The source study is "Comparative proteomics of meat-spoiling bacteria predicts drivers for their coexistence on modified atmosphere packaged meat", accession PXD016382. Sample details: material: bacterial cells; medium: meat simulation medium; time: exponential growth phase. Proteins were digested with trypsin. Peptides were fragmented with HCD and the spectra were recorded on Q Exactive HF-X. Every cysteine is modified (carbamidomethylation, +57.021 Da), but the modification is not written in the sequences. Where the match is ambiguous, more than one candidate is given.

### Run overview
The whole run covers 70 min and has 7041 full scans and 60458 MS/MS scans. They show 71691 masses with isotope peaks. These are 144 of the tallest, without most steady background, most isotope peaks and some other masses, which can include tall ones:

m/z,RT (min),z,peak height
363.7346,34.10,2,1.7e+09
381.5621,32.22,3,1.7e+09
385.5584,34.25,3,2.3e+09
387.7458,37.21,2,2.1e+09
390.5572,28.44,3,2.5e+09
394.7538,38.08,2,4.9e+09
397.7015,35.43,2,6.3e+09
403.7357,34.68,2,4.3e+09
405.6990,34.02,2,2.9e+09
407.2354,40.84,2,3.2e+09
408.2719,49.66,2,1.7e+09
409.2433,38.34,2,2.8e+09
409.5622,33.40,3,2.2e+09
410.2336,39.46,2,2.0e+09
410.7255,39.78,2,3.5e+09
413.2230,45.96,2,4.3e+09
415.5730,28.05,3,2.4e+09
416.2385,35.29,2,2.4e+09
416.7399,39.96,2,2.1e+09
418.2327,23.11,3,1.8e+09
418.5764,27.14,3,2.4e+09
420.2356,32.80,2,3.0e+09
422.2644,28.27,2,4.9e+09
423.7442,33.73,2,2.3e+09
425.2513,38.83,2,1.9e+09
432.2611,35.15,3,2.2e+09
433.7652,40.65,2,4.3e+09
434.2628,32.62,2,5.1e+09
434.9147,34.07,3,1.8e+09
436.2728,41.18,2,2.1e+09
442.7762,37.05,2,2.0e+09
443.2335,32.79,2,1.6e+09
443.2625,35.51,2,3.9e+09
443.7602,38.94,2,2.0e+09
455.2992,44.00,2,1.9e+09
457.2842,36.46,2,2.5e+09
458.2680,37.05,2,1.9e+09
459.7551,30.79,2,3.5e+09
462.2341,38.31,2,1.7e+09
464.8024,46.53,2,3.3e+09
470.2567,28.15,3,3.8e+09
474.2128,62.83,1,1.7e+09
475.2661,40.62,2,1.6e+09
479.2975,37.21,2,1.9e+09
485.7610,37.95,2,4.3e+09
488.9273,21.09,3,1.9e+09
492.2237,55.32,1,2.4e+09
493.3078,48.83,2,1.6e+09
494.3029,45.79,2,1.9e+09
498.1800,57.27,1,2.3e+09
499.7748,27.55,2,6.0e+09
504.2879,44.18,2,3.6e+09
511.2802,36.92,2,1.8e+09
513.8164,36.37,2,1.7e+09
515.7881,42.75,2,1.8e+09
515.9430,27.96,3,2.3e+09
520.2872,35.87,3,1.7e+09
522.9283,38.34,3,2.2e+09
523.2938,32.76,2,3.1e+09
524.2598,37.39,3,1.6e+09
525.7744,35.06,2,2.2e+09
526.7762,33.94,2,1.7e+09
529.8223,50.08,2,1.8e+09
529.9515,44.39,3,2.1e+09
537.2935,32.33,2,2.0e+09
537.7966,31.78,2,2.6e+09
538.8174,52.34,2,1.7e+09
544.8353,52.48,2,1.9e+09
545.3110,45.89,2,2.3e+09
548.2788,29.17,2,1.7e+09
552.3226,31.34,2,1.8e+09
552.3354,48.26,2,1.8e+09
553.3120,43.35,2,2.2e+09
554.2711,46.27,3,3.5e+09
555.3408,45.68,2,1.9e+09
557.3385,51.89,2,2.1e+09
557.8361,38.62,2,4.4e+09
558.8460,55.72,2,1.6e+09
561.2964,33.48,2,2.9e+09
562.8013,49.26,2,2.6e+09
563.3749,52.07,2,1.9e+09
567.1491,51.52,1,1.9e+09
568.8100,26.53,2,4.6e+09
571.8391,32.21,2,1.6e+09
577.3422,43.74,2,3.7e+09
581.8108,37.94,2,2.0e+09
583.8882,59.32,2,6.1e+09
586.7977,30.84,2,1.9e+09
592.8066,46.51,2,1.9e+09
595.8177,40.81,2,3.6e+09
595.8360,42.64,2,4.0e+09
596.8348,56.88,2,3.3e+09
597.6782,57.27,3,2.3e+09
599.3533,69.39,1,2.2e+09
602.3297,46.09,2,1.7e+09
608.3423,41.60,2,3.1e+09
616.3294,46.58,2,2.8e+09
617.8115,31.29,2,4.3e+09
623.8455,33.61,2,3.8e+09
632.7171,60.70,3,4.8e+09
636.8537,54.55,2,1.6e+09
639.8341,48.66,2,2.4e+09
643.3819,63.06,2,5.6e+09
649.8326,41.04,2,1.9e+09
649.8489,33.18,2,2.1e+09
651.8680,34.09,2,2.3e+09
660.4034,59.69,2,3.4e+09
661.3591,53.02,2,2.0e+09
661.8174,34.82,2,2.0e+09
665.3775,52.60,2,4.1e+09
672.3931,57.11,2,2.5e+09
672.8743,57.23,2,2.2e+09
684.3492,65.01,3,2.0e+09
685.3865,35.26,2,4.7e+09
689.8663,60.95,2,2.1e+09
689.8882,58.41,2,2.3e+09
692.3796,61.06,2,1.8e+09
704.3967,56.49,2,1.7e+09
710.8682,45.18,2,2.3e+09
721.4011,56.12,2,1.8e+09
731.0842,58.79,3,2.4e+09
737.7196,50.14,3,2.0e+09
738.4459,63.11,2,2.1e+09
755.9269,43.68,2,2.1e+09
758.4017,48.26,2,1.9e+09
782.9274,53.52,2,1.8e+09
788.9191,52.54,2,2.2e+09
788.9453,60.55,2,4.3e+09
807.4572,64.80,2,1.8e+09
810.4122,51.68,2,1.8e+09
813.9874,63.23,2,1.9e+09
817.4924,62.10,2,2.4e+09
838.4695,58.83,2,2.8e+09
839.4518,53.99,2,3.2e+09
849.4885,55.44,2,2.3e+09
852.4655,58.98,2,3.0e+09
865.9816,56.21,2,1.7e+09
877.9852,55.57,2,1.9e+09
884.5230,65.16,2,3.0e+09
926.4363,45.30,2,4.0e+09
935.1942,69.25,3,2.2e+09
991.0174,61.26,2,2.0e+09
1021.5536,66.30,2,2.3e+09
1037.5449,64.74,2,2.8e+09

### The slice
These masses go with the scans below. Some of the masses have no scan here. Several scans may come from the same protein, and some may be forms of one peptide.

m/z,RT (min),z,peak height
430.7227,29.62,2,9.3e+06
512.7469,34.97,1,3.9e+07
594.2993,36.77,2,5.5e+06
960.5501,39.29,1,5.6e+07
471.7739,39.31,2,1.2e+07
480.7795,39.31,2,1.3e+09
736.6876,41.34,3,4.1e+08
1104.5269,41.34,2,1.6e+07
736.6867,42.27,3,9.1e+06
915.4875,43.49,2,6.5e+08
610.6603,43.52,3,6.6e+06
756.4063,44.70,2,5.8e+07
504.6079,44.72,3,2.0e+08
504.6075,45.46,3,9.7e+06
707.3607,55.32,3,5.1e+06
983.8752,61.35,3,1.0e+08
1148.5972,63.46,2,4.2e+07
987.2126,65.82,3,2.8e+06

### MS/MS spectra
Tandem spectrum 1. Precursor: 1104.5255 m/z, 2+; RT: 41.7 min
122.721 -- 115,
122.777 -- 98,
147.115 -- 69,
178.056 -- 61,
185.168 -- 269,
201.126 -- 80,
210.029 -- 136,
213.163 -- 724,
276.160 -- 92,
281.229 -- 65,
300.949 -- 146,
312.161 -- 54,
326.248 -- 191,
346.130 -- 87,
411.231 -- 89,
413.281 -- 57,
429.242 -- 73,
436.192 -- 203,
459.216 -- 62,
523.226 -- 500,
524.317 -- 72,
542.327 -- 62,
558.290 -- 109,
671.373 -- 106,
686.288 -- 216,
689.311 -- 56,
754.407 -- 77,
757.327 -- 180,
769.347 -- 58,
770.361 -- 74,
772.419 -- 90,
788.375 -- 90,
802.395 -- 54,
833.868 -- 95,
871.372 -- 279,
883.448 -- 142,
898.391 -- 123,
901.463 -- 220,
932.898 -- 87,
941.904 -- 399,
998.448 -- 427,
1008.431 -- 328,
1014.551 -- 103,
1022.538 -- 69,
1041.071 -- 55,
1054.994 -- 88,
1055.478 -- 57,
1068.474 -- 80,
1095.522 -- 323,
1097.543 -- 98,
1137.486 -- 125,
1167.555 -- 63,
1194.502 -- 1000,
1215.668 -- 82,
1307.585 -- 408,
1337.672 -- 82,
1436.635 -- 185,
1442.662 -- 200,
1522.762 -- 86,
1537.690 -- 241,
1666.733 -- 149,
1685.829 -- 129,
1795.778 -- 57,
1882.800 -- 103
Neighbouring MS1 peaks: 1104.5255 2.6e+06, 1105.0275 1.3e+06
Assignment: VLISEETEIGEHNAYSCEK
Estimated probability: 99%
Source protein: Acetaldehyde dehydrogenase (BTBSAS_20015, A0A1D2LUF8)
Interpreted peaks: 147.115 y1, 185.168 a2, 201.126 internal IS, 213.163 b2, 276.160 y2, 326.248 b3, 346.130 internal SEE, 413.281 b4, 436.192 y3, 459.216 internal ISEE, 523.226 y4, 524.317 b5-H2O, 542.327 b5, 671.373 b6, 686.288 y5, 754.407 b7-H2O, 757.327 y6, 769.347 y13^2+, 772.419 b7, 833.868 y14^2+, 871.372 y7, 883.448 b8-H2O, 898.391 y15^2+, 901.463 b8, 932.898 y16-H2O^2+, 941.904 y16^2+, 998.448 y17^2+, 1008.431 y8, 1014.551 b9, 1054.994 y18^2+, 1095.522 p-H2O^2+, 1137.486 y9, 1194.502 y10, 1307.585 y11, 1337.672 b12, 1436.635 y12, 1522.762 b14, 1537.690 y13, 1666.733 y14, 1685.829 b15, 1795.778 y15, 1882.800 y16

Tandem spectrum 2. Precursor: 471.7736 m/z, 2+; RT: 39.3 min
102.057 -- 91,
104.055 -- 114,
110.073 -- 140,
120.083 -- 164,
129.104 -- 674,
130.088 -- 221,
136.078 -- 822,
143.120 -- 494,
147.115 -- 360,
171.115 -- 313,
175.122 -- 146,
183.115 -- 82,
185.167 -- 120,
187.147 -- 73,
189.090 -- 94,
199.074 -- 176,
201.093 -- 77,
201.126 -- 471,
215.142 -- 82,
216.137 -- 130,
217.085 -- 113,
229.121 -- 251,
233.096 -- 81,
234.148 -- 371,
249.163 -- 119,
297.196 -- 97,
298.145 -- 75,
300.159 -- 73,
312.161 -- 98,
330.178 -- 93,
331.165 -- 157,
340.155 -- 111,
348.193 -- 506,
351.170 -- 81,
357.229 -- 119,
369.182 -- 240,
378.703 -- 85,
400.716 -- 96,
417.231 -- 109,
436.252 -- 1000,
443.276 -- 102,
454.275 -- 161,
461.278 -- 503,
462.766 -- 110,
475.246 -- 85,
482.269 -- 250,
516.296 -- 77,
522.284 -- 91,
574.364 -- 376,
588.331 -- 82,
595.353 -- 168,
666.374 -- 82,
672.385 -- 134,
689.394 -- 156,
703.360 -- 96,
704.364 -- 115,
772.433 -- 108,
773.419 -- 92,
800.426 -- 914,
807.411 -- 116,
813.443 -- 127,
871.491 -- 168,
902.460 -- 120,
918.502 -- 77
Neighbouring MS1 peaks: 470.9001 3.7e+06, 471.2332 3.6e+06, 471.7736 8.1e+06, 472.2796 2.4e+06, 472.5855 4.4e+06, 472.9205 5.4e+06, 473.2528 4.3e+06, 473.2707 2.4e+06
Assignment: AVT[Dehydrated]DIINSK
Estimated probability: 85%
Source protein: Acetaldehyde dehydrogenase (BTBSAS_20015, A0A1D2LUF8)
Interpreted peaks: 129.104 y1-H2O, 130.088 y1-NH3, 143.120 a2, 147.115 y1, 171.115 b2, 183.115 internal VT[Dehydrated], 199.074 internal T[Dehydrated]D, 201.126 internal DI-CO, 216.137 y2-H2O, 229.121 internal DI, 234.148 y2, 298.145 internal VT[Dehydrated]D, 312.161 internal T[Dehydrated]DI, 330.178 y3-H2O, 331.165 y3-NH3, 348.193 y3, 351.170 b4-H2O, 369.182 b4, 436.252 y8^2+, 454.275 a5, 461.278 y4, 462.766 p-H2O^2+, 482.269 b5, 574.364 y5, 595.353 b6, 689.394 y6, 772.433 y7

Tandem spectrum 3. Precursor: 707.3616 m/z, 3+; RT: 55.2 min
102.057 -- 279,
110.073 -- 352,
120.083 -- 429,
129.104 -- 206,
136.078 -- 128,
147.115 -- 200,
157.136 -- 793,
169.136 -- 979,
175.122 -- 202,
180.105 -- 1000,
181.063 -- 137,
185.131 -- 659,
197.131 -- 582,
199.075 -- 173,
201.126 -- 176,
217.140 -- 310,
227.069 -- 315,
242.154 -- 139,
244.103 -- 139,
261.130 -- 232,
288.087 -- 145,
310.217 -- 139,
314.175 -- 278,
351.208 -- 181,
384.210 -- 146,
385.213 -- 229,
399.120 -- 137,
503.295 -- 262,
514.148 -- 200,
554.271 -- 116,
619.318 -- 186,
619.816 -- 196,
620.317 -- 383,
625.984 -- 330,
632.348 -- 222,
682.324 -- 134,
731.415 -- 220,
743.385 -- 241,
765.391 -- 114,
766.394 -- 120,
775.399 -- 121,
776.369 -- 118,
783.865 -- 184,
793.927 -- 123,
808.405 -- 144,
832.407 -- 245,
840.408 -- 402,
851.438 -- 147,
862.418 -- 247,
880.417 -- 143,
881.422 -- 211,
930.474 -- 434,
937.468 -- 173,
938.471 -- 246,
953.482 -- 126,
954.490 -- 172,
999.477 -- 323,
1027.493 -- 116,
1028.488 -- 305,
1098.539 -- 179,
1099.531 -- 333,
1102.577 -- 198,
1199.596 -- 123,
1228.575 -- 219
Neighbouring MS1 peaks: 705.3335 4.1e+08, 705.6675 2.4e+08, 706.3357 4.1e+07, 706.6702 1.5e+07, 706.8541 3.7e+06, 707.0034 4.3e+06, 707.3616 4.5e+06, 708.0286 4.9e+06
Assignment: LMPVLGM[Oxidation]YTVHSWEEGVR
Estimated probability: 45%
Could also be: LM[Oxidation]PVLGMYTVHSWEEGVR, 40%
Source protein: Acetaldehyde dehydrogenase (BTBSAS_20015, A0A1D2LUF8)
Interpreted peaks (best match): 102.057 imm(E), 110.073 imm(H), 136.078 imm(Y), 175.122 y1, 217.140 a2, 625.984 y16^3+, 783.865 y13^2+, 808.405 y14-CH4SO^2+, 840.408 y14^2+, 862.418 y7, 881.422 y15-NH3^2+, 938.471 y16^2+, 999.477 y8, 1098.539 y9, 1199.596 y10

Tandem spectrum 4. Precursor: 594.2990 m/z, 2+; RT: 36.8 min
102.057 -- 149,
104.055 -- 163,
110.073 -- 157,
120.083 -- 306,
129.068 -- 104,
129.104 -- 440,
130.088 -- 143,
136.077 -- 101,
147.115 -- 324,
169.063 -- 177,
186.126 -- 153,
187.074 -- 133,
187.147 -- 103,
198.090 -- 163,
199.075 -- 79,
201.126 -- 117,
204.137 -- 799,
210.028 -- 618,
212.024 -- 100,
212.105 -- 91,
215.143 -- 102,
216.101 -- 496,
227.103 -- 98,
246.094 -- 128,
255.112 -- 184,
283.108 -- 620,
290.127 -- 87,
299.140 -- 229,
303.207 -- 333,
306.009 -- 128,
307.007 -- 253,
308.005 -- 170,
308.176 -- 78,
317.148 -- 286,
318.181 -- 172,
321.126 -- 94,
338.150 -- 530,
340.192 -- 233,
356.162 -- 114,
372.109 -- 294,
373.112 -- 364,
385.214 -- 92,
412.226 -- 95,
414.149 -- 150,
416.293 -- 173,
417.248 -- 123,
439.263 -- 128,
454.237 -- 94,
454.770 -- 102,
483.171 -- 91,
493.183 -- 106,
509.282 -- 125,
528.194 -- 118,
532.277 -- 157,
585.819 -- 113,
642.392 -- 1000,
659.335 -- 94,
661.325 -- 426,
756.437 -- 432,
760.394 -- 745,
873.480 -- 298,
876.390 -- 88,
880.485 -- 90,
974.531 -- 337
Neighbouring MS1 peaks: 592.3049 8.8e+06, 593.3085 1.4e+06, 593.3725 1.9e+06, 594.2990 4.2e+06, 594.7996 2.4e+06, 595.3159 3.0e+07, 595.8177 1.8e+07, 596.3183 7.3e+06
Assignment: EGGGMNPELVGK
Estimated probability: 99%
Source protein: Acetaldehyde dehydrogenase (BTBSAS_20015, A0A1D2LUF8)
Interpreted peaks: 102.057 a1, 104.055 imm(M), 129.104 y1-H2O, 130.088 y1-NH3, 147.115 y1, 169.063 b2-H2O, 186.126 y2-H2O, 187.074 b2, 204.137 y2, 216.101 a3, 246.094 internal GGM, 283.108 b4-H2O, 303.207 y3, 340.192 internal PEL, 414.149 b5-H2O, 416.293 y4, 439.263 internal PELV, 454.237 internal NPEL, 528.194 b6-H2O, 642.392 y6, 756.437 y7

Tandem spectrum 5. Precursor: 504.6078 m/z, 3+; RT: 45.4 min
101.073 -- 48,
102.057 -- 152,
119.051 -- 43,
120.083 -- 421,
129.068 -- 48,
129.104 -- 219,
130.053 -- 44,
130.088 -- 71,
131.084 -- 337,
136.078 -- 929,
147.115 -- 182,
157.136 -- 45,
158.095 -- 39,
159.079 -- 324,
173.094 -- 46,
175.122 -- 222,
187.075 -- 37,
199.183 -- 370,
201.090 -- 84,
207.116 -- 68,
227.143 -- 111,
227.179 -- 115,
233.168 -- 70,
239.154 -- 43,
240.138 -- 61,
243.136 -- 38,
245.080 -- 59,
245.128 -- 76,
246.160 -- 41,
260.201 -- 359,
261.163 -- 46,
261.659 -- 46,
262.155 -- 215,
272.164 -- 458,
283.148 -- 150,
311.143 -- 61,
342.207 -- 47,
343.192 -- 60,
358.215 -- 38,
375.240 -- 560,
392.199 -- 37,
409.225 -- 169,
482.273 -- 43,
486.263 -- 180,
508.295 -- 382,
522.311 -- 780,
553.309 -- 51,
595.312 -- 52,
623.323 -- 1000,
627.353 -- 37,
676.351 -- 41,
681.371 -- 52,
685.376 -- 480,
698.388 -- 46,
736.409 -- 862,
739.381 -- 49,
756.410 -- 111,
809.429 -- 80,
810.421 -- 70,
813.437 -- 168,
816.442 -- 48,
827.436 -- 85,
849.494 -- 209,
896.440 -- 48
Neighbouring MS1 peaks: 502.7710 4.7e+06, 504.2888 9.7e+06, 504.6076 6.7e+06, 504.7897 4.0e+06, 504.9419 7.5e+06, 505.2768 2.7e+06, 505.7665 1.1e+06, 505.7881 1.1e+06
Assignment: QKLEAEGAYFLSR
Estimated probability: 99%
Source protein: Acetaldehyde dehydrogenase (BTBSAS_20015, A0A1D2LUF8)
Interpreted peaks: 101.073 a1, 102.057 imm(E), 120.083 imm(F), 136.078 imm(Y), 158.095 y1-NH3, 175.122 y1, 239.154 b2-H2O, 240.138 b2-NH3, 245.128 y2-NH3, 261.659 y4^2+, 262.155 y2, 343.192 y5^2+, 358.215 y3-NH3, 375.240 y3, 522.311 y4, 553.309 b5-NH3, 681.371 b6-H2O, 685.376 y5, 739.381 y6-NH3, 756.410 y6, 809.429 b8-H2O, 813.437 y7, 827.436 b8
Probable co-eluting peptide: SAIIDVYAR (2+, m/z 504.29): 159.079 b2, 246.160 y2, 272.164 b3, 409.225 y3, 508.295 y4, 623.323 y5, 736.409 y6, 849.494 y7

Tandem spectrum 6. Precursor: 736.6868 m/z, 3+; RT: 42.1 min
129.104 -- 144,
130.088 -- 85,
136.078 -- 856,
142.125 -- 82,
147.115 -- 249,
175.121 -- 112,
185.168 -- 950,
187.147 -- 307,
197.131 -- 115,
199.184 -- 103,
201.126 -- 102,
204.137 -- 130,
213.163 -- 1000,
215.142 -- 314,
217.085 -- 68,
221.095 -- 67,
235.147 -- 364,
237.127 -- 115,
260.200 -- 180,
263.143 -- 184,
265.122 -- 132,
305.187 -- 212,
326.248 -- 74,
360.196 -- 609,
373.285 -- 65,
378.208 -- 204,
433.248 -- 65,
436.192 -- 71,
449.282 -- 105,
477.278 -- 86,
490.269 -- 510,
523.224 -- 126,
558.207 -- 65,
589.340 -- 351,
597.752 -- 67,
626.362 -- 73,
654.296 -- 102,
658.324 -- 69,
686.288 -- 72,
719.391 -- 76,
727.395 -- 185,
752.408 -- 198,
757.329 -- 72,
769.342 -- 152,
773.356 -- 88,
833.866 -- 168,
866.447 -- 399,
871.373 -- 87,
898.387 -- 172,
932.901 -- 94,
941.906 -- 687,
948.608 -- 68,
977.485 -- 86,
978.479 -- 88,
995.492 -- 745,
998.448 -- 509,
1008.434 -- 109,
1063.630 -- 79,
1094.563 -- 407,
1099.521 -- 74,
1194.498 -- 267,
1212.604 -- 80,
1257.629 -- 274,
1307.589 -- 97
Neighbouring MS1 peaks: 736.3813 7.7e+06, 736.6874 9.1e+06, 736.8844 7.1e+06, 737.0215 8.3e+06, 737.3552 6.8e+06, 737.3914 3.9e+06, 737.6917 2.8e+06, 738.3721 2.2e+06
Same neutral mass as scan 1, at another charge and at about the same time. The peaks in common include scan 1's y8, y10, y11, y13^2+, y14^2+, y15^2+, y16^2+ and y17^2+.
Assignment: VLISEETEIGEHNAYSCEK
Estimated probability: 99%
Source protein: Acetaldehyde dehydrogenase (BTBSAS_20015, A0A1D2LUF8)
Interpreted peaks: 129.104 y1-H2O, 130.088 y1-NH3, 136.078 imm(Y), 147.115 y1, 185.168 a2, 201.126 internal IS, 213.163 b2, 217.085 internal SE, 326.248 b3, 436.192 y3, 523.224 y4, 597.752 y10^2+, 654.296 y11^2+, 686.288 y5, 757.329 y6, 769.342 y13^2+, 833.866 y14^2+, 871.373 y7, 898.387 y15^2+, 932.901 y16-H2O^2+, 941.906 y16^2+, 998.448 y17^2+, 1008.434 y8, 1194.498 y10, 1307.589 y11
Probable co-eluting peptide: LTYVENYVGQTGK (2+, m/z 736.39): 204.137 y2, 215.142 b2, 305.187 y3, 378.208 b3, 433.248 y4, 477.278 b4, 490.269 y5, 589.340 y6, 752.408 y7, 866.447 y8, 995.492 y9, 1094.563 y10, 1257.629 y11

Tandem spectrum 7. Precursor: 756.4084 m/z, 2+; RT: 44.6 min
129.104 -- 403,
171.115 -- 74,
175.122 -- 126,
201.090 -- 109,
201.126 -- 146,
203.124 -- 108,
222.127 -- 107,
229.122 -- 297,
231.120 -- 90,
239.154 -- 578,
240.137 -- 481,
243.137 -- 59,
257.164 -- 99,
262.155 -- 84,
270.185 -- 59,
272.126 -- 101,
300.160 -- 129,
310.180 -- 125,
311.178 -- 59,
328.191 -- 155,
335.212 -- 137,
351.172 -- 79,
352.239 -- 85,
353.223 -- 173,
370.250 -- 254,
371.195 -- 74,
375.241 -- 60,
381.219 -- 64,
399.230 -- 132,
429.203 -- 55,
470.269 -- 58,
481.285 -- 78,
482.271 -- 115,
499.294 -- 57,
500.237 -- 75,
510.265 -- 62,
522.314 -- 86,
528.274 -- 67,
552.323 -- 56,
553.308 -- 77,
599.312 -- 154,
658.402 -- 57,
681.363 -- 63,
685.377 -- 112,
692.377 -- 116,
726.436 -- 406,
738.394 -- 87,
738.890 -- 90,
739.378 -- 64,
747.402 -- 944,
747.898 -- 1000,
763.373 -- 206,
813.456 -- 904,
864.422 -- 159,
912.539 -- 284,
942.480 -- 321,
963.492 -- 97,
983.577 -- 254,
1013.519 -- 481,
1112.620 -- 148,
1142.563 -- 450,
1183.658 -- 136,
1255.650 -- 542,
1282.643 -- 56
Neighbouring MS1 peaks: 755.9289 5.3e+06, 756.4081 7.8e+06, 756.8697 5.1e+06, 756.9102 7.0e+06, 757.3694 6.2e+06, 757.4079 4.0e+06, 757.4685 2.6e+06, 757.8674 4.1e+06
The same neutral mass as scan 5, at another charge. Recurring here: that scan's y1, y2, y3, y4 and y5.
Assignment: QKLEAEGAYFLSR
Estimated probability: 99%
Source protein: Acetaldehyde dehydrogenase (BTBSAS_20015, A0A1D2LUF8)
Interpreted peaks: 175.122 y1, 201.090 internal EA, 201.126 internal LS, 239.154 b2-H2O, 240.137 b2-NH3, 243.137 internal LE, 257.164 b2, 262.155 y2, 352.239 b3-H2O, 353.223 b3-NH3, 370.250 b3, 375.241 y3, 481.285 b4-H2O, 482.271 b4-NH3, 499.294 b4, 522.314 y4, 552.323 b5-H2O, 553.308 b5-NH3, 681.363 b6-H2O, 685.377 y5, 692.377 y12^2+, 738.394 b7-H2O, 739.378 b7-NH3, 747.402 p-H2O^2+, 747.898 p-NH3^2+, 942.480 y8, 1013.519 y9, 1142.563 y10, 1255.650 y11
Probable co-eluting peptide: EVVAEAVSPAAAAAVR (2+, m/z 755.93): 229.122 b2, 328.191 b3, 399.230 b4, 528.274 b5, 599.312 b6, 726.436 y8, 912.539 y10, 983.577 y11, 1112.620 y12, 1183.658 y13

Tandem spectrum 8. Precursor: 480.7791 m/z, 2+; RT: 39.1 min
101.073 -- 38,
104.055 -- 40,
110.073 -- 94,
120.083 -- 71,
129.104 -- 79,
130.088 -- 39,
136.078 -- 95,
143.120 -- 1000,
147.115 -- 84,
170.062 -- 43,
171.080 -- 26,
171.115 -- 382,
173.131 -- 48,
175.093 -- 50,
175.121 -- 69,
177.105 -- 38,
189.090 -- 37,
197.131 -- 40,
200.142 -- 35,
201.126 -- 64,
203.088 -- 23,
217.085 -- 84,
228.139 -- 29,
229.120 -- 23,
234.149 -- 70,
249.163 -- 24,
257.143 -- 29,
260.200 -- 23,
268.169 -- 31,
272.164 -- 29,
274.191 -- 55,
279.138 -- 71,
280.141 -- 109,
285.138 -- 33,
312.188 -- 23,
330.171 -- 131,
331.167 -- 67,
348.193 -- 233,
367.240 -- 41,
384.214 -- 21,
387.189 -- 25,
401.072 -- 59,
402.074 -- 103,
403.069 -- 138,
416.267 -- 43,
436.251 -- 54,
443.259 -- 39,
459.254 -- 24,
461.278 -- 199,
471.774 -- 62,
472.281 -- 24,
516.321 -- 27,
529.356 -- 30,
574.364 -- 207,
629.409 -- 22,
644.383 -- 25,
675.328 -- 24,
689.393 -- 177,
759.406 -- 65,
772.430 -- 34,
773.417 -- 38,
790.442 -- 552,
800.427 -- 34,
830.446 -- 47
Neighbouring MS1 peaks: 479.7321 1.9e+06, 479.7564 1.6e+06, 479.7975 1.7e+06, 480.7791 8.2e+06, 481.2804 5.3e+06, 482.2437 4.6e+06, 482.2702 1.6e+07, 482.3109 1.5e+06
Compared with scan 2, the neutral mass is about 18.01 Da heavier. The peaks in common include scan 2's b2, y1, y2, y3, y4, y5 and y6. Shifted by that mass: that scan's b4 to 387.189, y7 to 790.442.
Assignment: AVTDIINSK
Estimated probability: 99%
Source protein: Acetaldehyde dehydrogenase (BTBSAS_20015, A0A1D2LUF8)
Interpreted peaks: 129.104 y1-H2O, 130.088 y1-NH3, 143.120 a2, 147.115 y1, 171.115 b2, 173.131 internal VT-CO, 189.090 internal TD-CO, 200.142 internal IN-CO, 201.126 internal VT, 217.085 internal TD, 228.139 internal IN, 229.120 internal DI, 234.149 y2, 272.164 b3, 330.171 internal TDI, 331.167 y3-NH3, 348.193 y3, 387.189 b4, 436.251 y8-H2O^2+, 443.259 internal TDII, 461.278 y4, 471.774 p-H2O^2+, 574.364 y5, 689.393 y6, 772.430 y7-H2O, 773.417 y7-NH3, 790.442 y7
Probable co-eluting peptide: MADDIIAGR (2+, m/z 481.25): 175.121 y1, 203.088 b2, 416.267 y4, 529.356 y5, 644.383 y6, 759.406 y7, 830.446 y8

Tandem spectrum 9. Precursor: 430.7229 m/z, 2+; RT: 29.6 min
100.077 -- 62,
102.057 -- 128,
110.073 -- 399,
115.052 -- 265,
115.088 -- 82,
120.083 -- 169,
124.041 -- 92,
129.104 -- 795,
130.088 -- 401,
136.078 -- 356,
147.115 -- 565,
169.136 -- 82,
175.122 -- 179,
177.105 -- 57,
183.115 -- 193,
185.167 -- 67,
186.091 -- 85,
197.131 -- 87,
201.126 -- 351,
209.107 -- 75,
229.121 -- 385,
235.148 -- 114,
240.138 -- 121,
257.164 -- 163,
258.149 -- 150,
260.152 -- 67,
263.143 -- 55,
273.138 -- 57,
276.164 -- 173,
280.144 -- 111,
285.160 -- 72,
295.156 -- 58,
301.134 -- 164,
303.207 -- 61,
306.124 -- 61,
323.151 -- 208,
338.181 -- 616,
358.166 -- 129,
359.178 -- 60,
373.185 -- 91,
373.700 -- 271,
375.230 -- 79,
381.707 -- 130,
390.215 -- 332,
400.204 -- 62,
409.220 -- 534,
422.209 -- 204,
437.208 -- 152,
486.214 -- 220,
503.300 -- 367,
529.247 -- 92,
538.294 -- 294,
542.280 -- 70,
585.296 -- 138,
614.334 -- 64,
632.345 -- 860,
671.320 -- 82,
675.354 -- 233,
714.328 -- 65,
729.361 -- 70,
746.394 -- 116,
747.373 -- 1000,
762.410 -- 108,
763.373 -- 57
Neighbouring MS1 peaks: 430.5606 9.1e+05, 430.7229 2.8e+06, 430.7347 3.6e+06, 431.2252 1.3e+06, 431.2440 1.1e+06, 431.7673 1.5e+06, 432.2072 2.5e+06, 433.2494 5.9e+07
Assignment: [Carbamyl]-AAHYVEK
Estimated probability: 85%
Source protein: Acetaldehyde dehydrogenase (BTBSAS_20015, A0A1D2LUF8)
Interpreted peaks: 102.057 imm(E), 110.073 imm(H), 115.052 b1, 129.104 y1-H2O, 130.088 y1-NH3, 136.078 imm(Y), 147.115 y1, 186.091 b2, 258.149 y2-H2O, 295.156 a3, 323.151 b3, 338.181 y5^2+, 373.700 y6^2+, 375.230 y3, 400.204 internal HYV, 422.209 p-NH3^2+, 486.214 b4, 529.247 internal HYVE, 538.294 y4, 675.354 y5, 714.328 b6, 729.361 y6-NH3, 746.394 y6

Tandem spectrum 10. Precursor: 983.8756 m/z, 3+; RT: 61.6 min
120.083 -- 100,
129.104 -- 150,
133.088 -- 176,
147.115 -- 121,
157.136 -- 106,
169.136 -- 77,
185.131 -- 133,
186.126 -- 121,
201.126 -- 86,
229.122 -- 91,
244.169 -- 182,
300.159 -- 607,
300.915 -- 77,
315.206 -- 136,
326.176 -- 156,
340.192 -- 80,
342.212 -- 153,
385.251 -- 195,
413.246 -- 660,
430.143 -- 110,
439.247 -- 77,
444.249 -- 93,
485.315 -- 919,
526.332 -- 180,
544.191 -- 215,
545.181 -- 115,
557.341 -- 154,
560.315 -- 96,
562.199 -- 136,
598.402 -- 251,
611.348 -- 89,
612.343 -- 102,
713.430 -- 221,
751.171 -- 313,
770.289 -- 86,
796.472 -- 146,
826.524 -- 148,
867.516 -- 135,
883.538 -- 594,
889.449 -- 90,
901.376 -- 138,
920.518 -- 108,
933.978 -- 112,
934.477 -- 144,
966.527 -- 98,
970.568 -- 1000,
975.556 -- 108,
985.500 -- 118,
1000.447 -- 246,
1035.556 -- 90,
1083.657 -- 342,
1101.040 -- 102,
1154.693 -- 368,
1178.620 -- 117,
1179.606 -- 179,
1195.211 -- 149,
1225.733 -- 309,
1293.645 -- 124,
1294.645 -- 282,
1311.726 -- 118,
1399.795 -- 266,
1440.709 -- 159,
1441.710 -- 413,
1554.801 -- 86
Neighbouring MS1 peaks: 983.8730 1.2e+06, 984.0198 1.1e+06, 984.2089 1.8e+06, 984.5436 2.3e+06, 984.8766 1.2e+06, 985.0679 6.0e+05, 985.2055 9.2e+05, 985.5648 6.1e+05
Assignment: EGGGM[Oxidation]NPELVGKPVETLAAISGLDIPAGIK
Estimated probability: 90%
Source protein: Acetaldehyde dehydrogenase (BTBSAS_20015, A0A1D2LUF8)
Interpreted peaks: 129.104 y1-H2O, 147.115 y1, 157.136 internal LA-CO, 185.131 internal LA, 186.126 internal GK, 201.126 internal IS, 229.122 internal VE, 326.176 internal PVE, 340.192 internal PEL, 430.143 b5-H2O, 485.315 y5, 544.191 b6-H2O, 545.181 b6-NH3, 562.199 b6, 598.402 y6, 611.348 internal PVETLA, 713.430 y7, 770.289 b8-H2O, 826.524 y8, 883.538 y9, 889.449 b18-H2O^2+, 901.376 b9, 933.978 b19^2+, 934.477 b19^2+ isotope, 970.568 y10, 1000.447 b10, 1083.657 y11, 1154.693 y12, 1225.733 y13

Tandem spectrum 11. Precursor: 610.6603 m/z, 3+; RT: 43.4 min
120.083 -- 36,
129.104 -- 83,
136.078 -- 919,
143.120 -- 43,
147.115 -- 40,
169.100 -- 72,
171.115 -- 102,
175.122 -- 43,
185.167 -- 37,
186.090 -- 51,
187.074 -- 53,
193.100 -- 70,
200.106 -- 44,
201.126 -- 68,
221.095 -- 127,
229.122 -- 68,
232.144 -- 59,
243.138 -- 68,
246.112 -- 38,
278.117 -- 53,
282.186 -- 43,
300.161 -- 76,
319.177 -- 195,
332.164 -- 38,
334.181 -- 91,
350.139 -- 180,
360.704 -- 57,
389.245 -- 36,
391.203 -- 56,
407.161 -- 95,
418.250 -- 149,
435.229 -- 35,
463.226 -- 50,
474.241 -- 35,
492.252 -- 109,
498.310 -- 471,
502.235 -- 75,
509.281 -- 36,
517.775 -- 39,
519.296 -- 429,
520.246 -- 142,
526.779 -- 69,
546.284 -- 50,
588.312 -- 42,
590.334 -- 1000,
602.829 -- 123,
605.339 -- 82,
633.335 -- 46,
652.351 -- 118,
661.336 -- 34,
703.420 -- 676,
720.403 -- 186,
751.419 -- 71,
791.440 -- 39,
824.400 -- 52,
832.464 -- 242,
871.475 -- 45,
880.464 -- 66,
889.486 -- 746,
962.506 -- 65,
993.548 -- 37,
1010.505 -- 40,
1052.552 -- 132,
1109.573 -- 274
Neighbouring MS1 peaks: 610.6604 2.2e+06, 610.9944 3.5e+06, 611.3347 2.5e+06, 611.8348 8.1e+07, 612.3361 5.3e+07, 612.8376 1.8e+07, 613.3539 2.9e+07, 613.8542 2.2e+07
Assignment: SGTPAIGVGQGNAPAYIEK
Estimated probability: 90%
Source protein: Acetaldehyde dehydrogenase (BTBSAS_20015, A0A1D2LUF8)
Interpreted peaks: 129.104 y1-H2O, 136.078 imm(Y), 147.115 y1, 246.112 b3, 360.704 y6^2+, 389.245 y3, 509.281 b6-H2O, 605.339 y5-H2O, 720.403 y6, 791.440 y7, 962.506 y9

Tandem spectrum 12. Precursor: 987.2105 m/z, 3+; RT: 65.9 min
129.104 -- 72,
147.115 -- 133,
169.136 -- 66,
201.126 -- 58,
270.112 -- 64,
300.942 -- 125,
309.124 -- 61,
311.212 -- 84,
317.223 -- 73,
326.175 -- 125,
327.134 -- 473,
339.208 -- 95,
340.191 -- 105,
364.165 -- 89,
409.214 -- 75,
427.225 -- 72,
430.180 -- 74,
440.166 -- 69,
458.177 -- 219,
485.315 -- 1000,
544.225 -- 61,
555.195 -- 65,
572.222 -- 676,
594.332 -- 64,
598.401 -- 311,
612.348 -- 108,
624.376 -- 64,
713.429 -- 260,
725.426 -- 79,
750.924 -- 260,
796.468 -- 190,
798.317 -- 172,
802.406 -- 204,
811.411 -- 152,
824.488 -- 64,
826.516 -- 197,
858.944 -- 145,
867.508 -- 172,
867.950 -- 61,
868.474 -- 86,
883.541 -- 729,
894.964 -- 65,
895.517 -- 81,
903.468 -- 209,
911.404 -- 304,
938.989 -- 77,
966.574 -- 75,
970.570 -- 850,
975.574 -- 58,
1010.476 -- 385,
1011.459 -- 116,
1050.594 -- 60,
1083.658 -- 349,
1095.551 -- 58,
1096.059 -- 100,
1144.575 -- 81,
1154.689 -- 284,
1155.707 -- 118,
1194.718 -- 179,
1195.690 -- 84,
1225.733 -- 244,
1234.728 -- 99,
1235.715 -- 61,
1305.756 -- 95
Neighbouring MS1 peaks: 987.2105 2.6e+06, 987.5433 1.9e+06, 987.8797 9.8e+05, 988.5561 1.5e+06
Against scan 10, this peptide measures about 10.00 Da heavier. Recurring here: that scan's y6, y7, y8, y9, y10, y11, y12 and y13. Shifted by that mass, divided by the ion's charge: that scan's b19^2+ to 938.989.
Assignment: [Delta:H(2)C(2)]-EGGGMNPELVGKPVETLAAISGLDIPAGIK
Estimated probability: 90%
Source protein: Acetaldehyde dehydrogenase (BTBSAS_20015, A0A1D2LUF8)
Interpreted peaks: 129.104 y1-H2O, 147.115 y1, 201.126 internal IS, 270.112 b3, 309.124 b4-H2O, 317.223 y3, 326.175 internal PVE, 327.134 b4, 339.208 internal IPAG, 340.191 internal PEL, 427.225 internal PVET, 430.180 a5, 440.166 b5-H2O, 458.177 b5, 485.315 y5, 544.225 a6, 555.195 b6-NH3, 572.222 b6, 598.401 y6, 624.376 internal PELVGK, 713.429 y7, 798.317 b8, 802.406 b16-H2O^2+, 811.411 b16^2+, 826.516 y8, 858.944 b17-H2O^2+, 867.950 b17^2+, 883.541 y9, 894.964 b18-NH3^2+, 903.468 b18^2+, 911.404 b9, 938.989 b19^2+, 966.574 y20-H2O^2+, 970.570 y10, 975.574 y20^2+, 1010.476 b10, 1083.658 y11, 1154.689 y12, 1194.718 y24^2+, 1225.733 y13

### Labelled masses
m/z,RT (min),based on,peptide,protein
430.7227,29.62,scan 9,[Carbamyl]-AAHYVEK,Acetaldehyde dehydrogenase (A0A1D2LUF8)
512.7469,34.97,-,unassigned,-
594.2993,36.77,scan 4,EGGGMNPELVGK,Acetaldehyde dehydrogenase (A0A1D2LUF8)
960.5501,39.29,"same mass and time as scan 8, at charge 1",AVTDIINSK,Acetaldehyde dehydrogenase (A0A1D2LUF8)
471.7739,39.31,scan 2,AVT[Dehydrated]DIINSK,Acetaldehyde dehydrogenase (A0A1D2LUF8)
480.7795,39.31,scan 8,AVTDIINSK,Acetaldehyde dehydrogenase (A0A1D2LUF8)
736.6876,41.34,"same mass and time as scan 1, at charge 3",VLISEETEIGEHNAYSCEK,Acetaldehyde dehydrogenase (A0A1D2LUF8)
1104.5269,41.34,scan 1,VLISEETEIGEHNAYSCEK,Acetaldehyde dehydrogenase (A0A1D2LUF8)
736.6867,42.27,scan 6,VLISEETEIGEHNAYSCEK,Acetaldehyde dehydrogenase (A0A1D2LUF8)
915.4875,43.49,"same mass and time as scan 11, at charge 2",SGTPAIGVGQGNAPAYIEK,Acetaldehyde dehydrogenase (A0A1D2LUF8)
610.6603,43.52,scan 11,SGTPAIGVGQGNAPAYIEK,Acetaldehyde dehydrogenase (A0A1D2LUF8)
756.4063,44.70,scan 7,QKLEAEGAYFLSR,Acetaldehyde dehydrogenase (A0A1D2LUF8)
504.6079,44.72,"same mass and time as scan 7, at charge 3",QKLEAEGAYFLSR,Acetaldehyde dehydrogenase (A0A1D2LUF8)
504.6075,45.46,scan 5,QKLEAEGAYFLSR,Acetaldehyde dehydrogenase (A0A1D2LUF8)
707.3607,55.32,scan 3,LMPVLGM[Oxidation]YTVHSWEEGVR (site uncertain),Acetaldehyde dehydrogenase (A0A1D2LUF8)
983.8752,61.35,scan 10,EGGGM[Oxidation]NPELVGKPVETLAAISGLDIPAGIK,Acetaldehyde dehydrogenase (A0A1D2LUF8)
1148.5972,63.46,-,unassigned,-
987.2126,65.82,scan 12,[Delta:H(2)C(2)]-EGGGMNPELVGKPVETLAAISGLDIPAGIK,Acetaldehyde dehydrogenase (A0A1D2LUF8)

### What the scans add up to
- Scans 1, 2, 3, 4, 5, 6, 7, 8, 9, 10, 11 and 12: 8 peptides of Acetaldehyde dehydrogenase (BTBSAS_20015, A0A1D2LUF8). These scans cover residues 151-157, 207-225, 232-240, 266-278 and 291-357 of its 446 residues.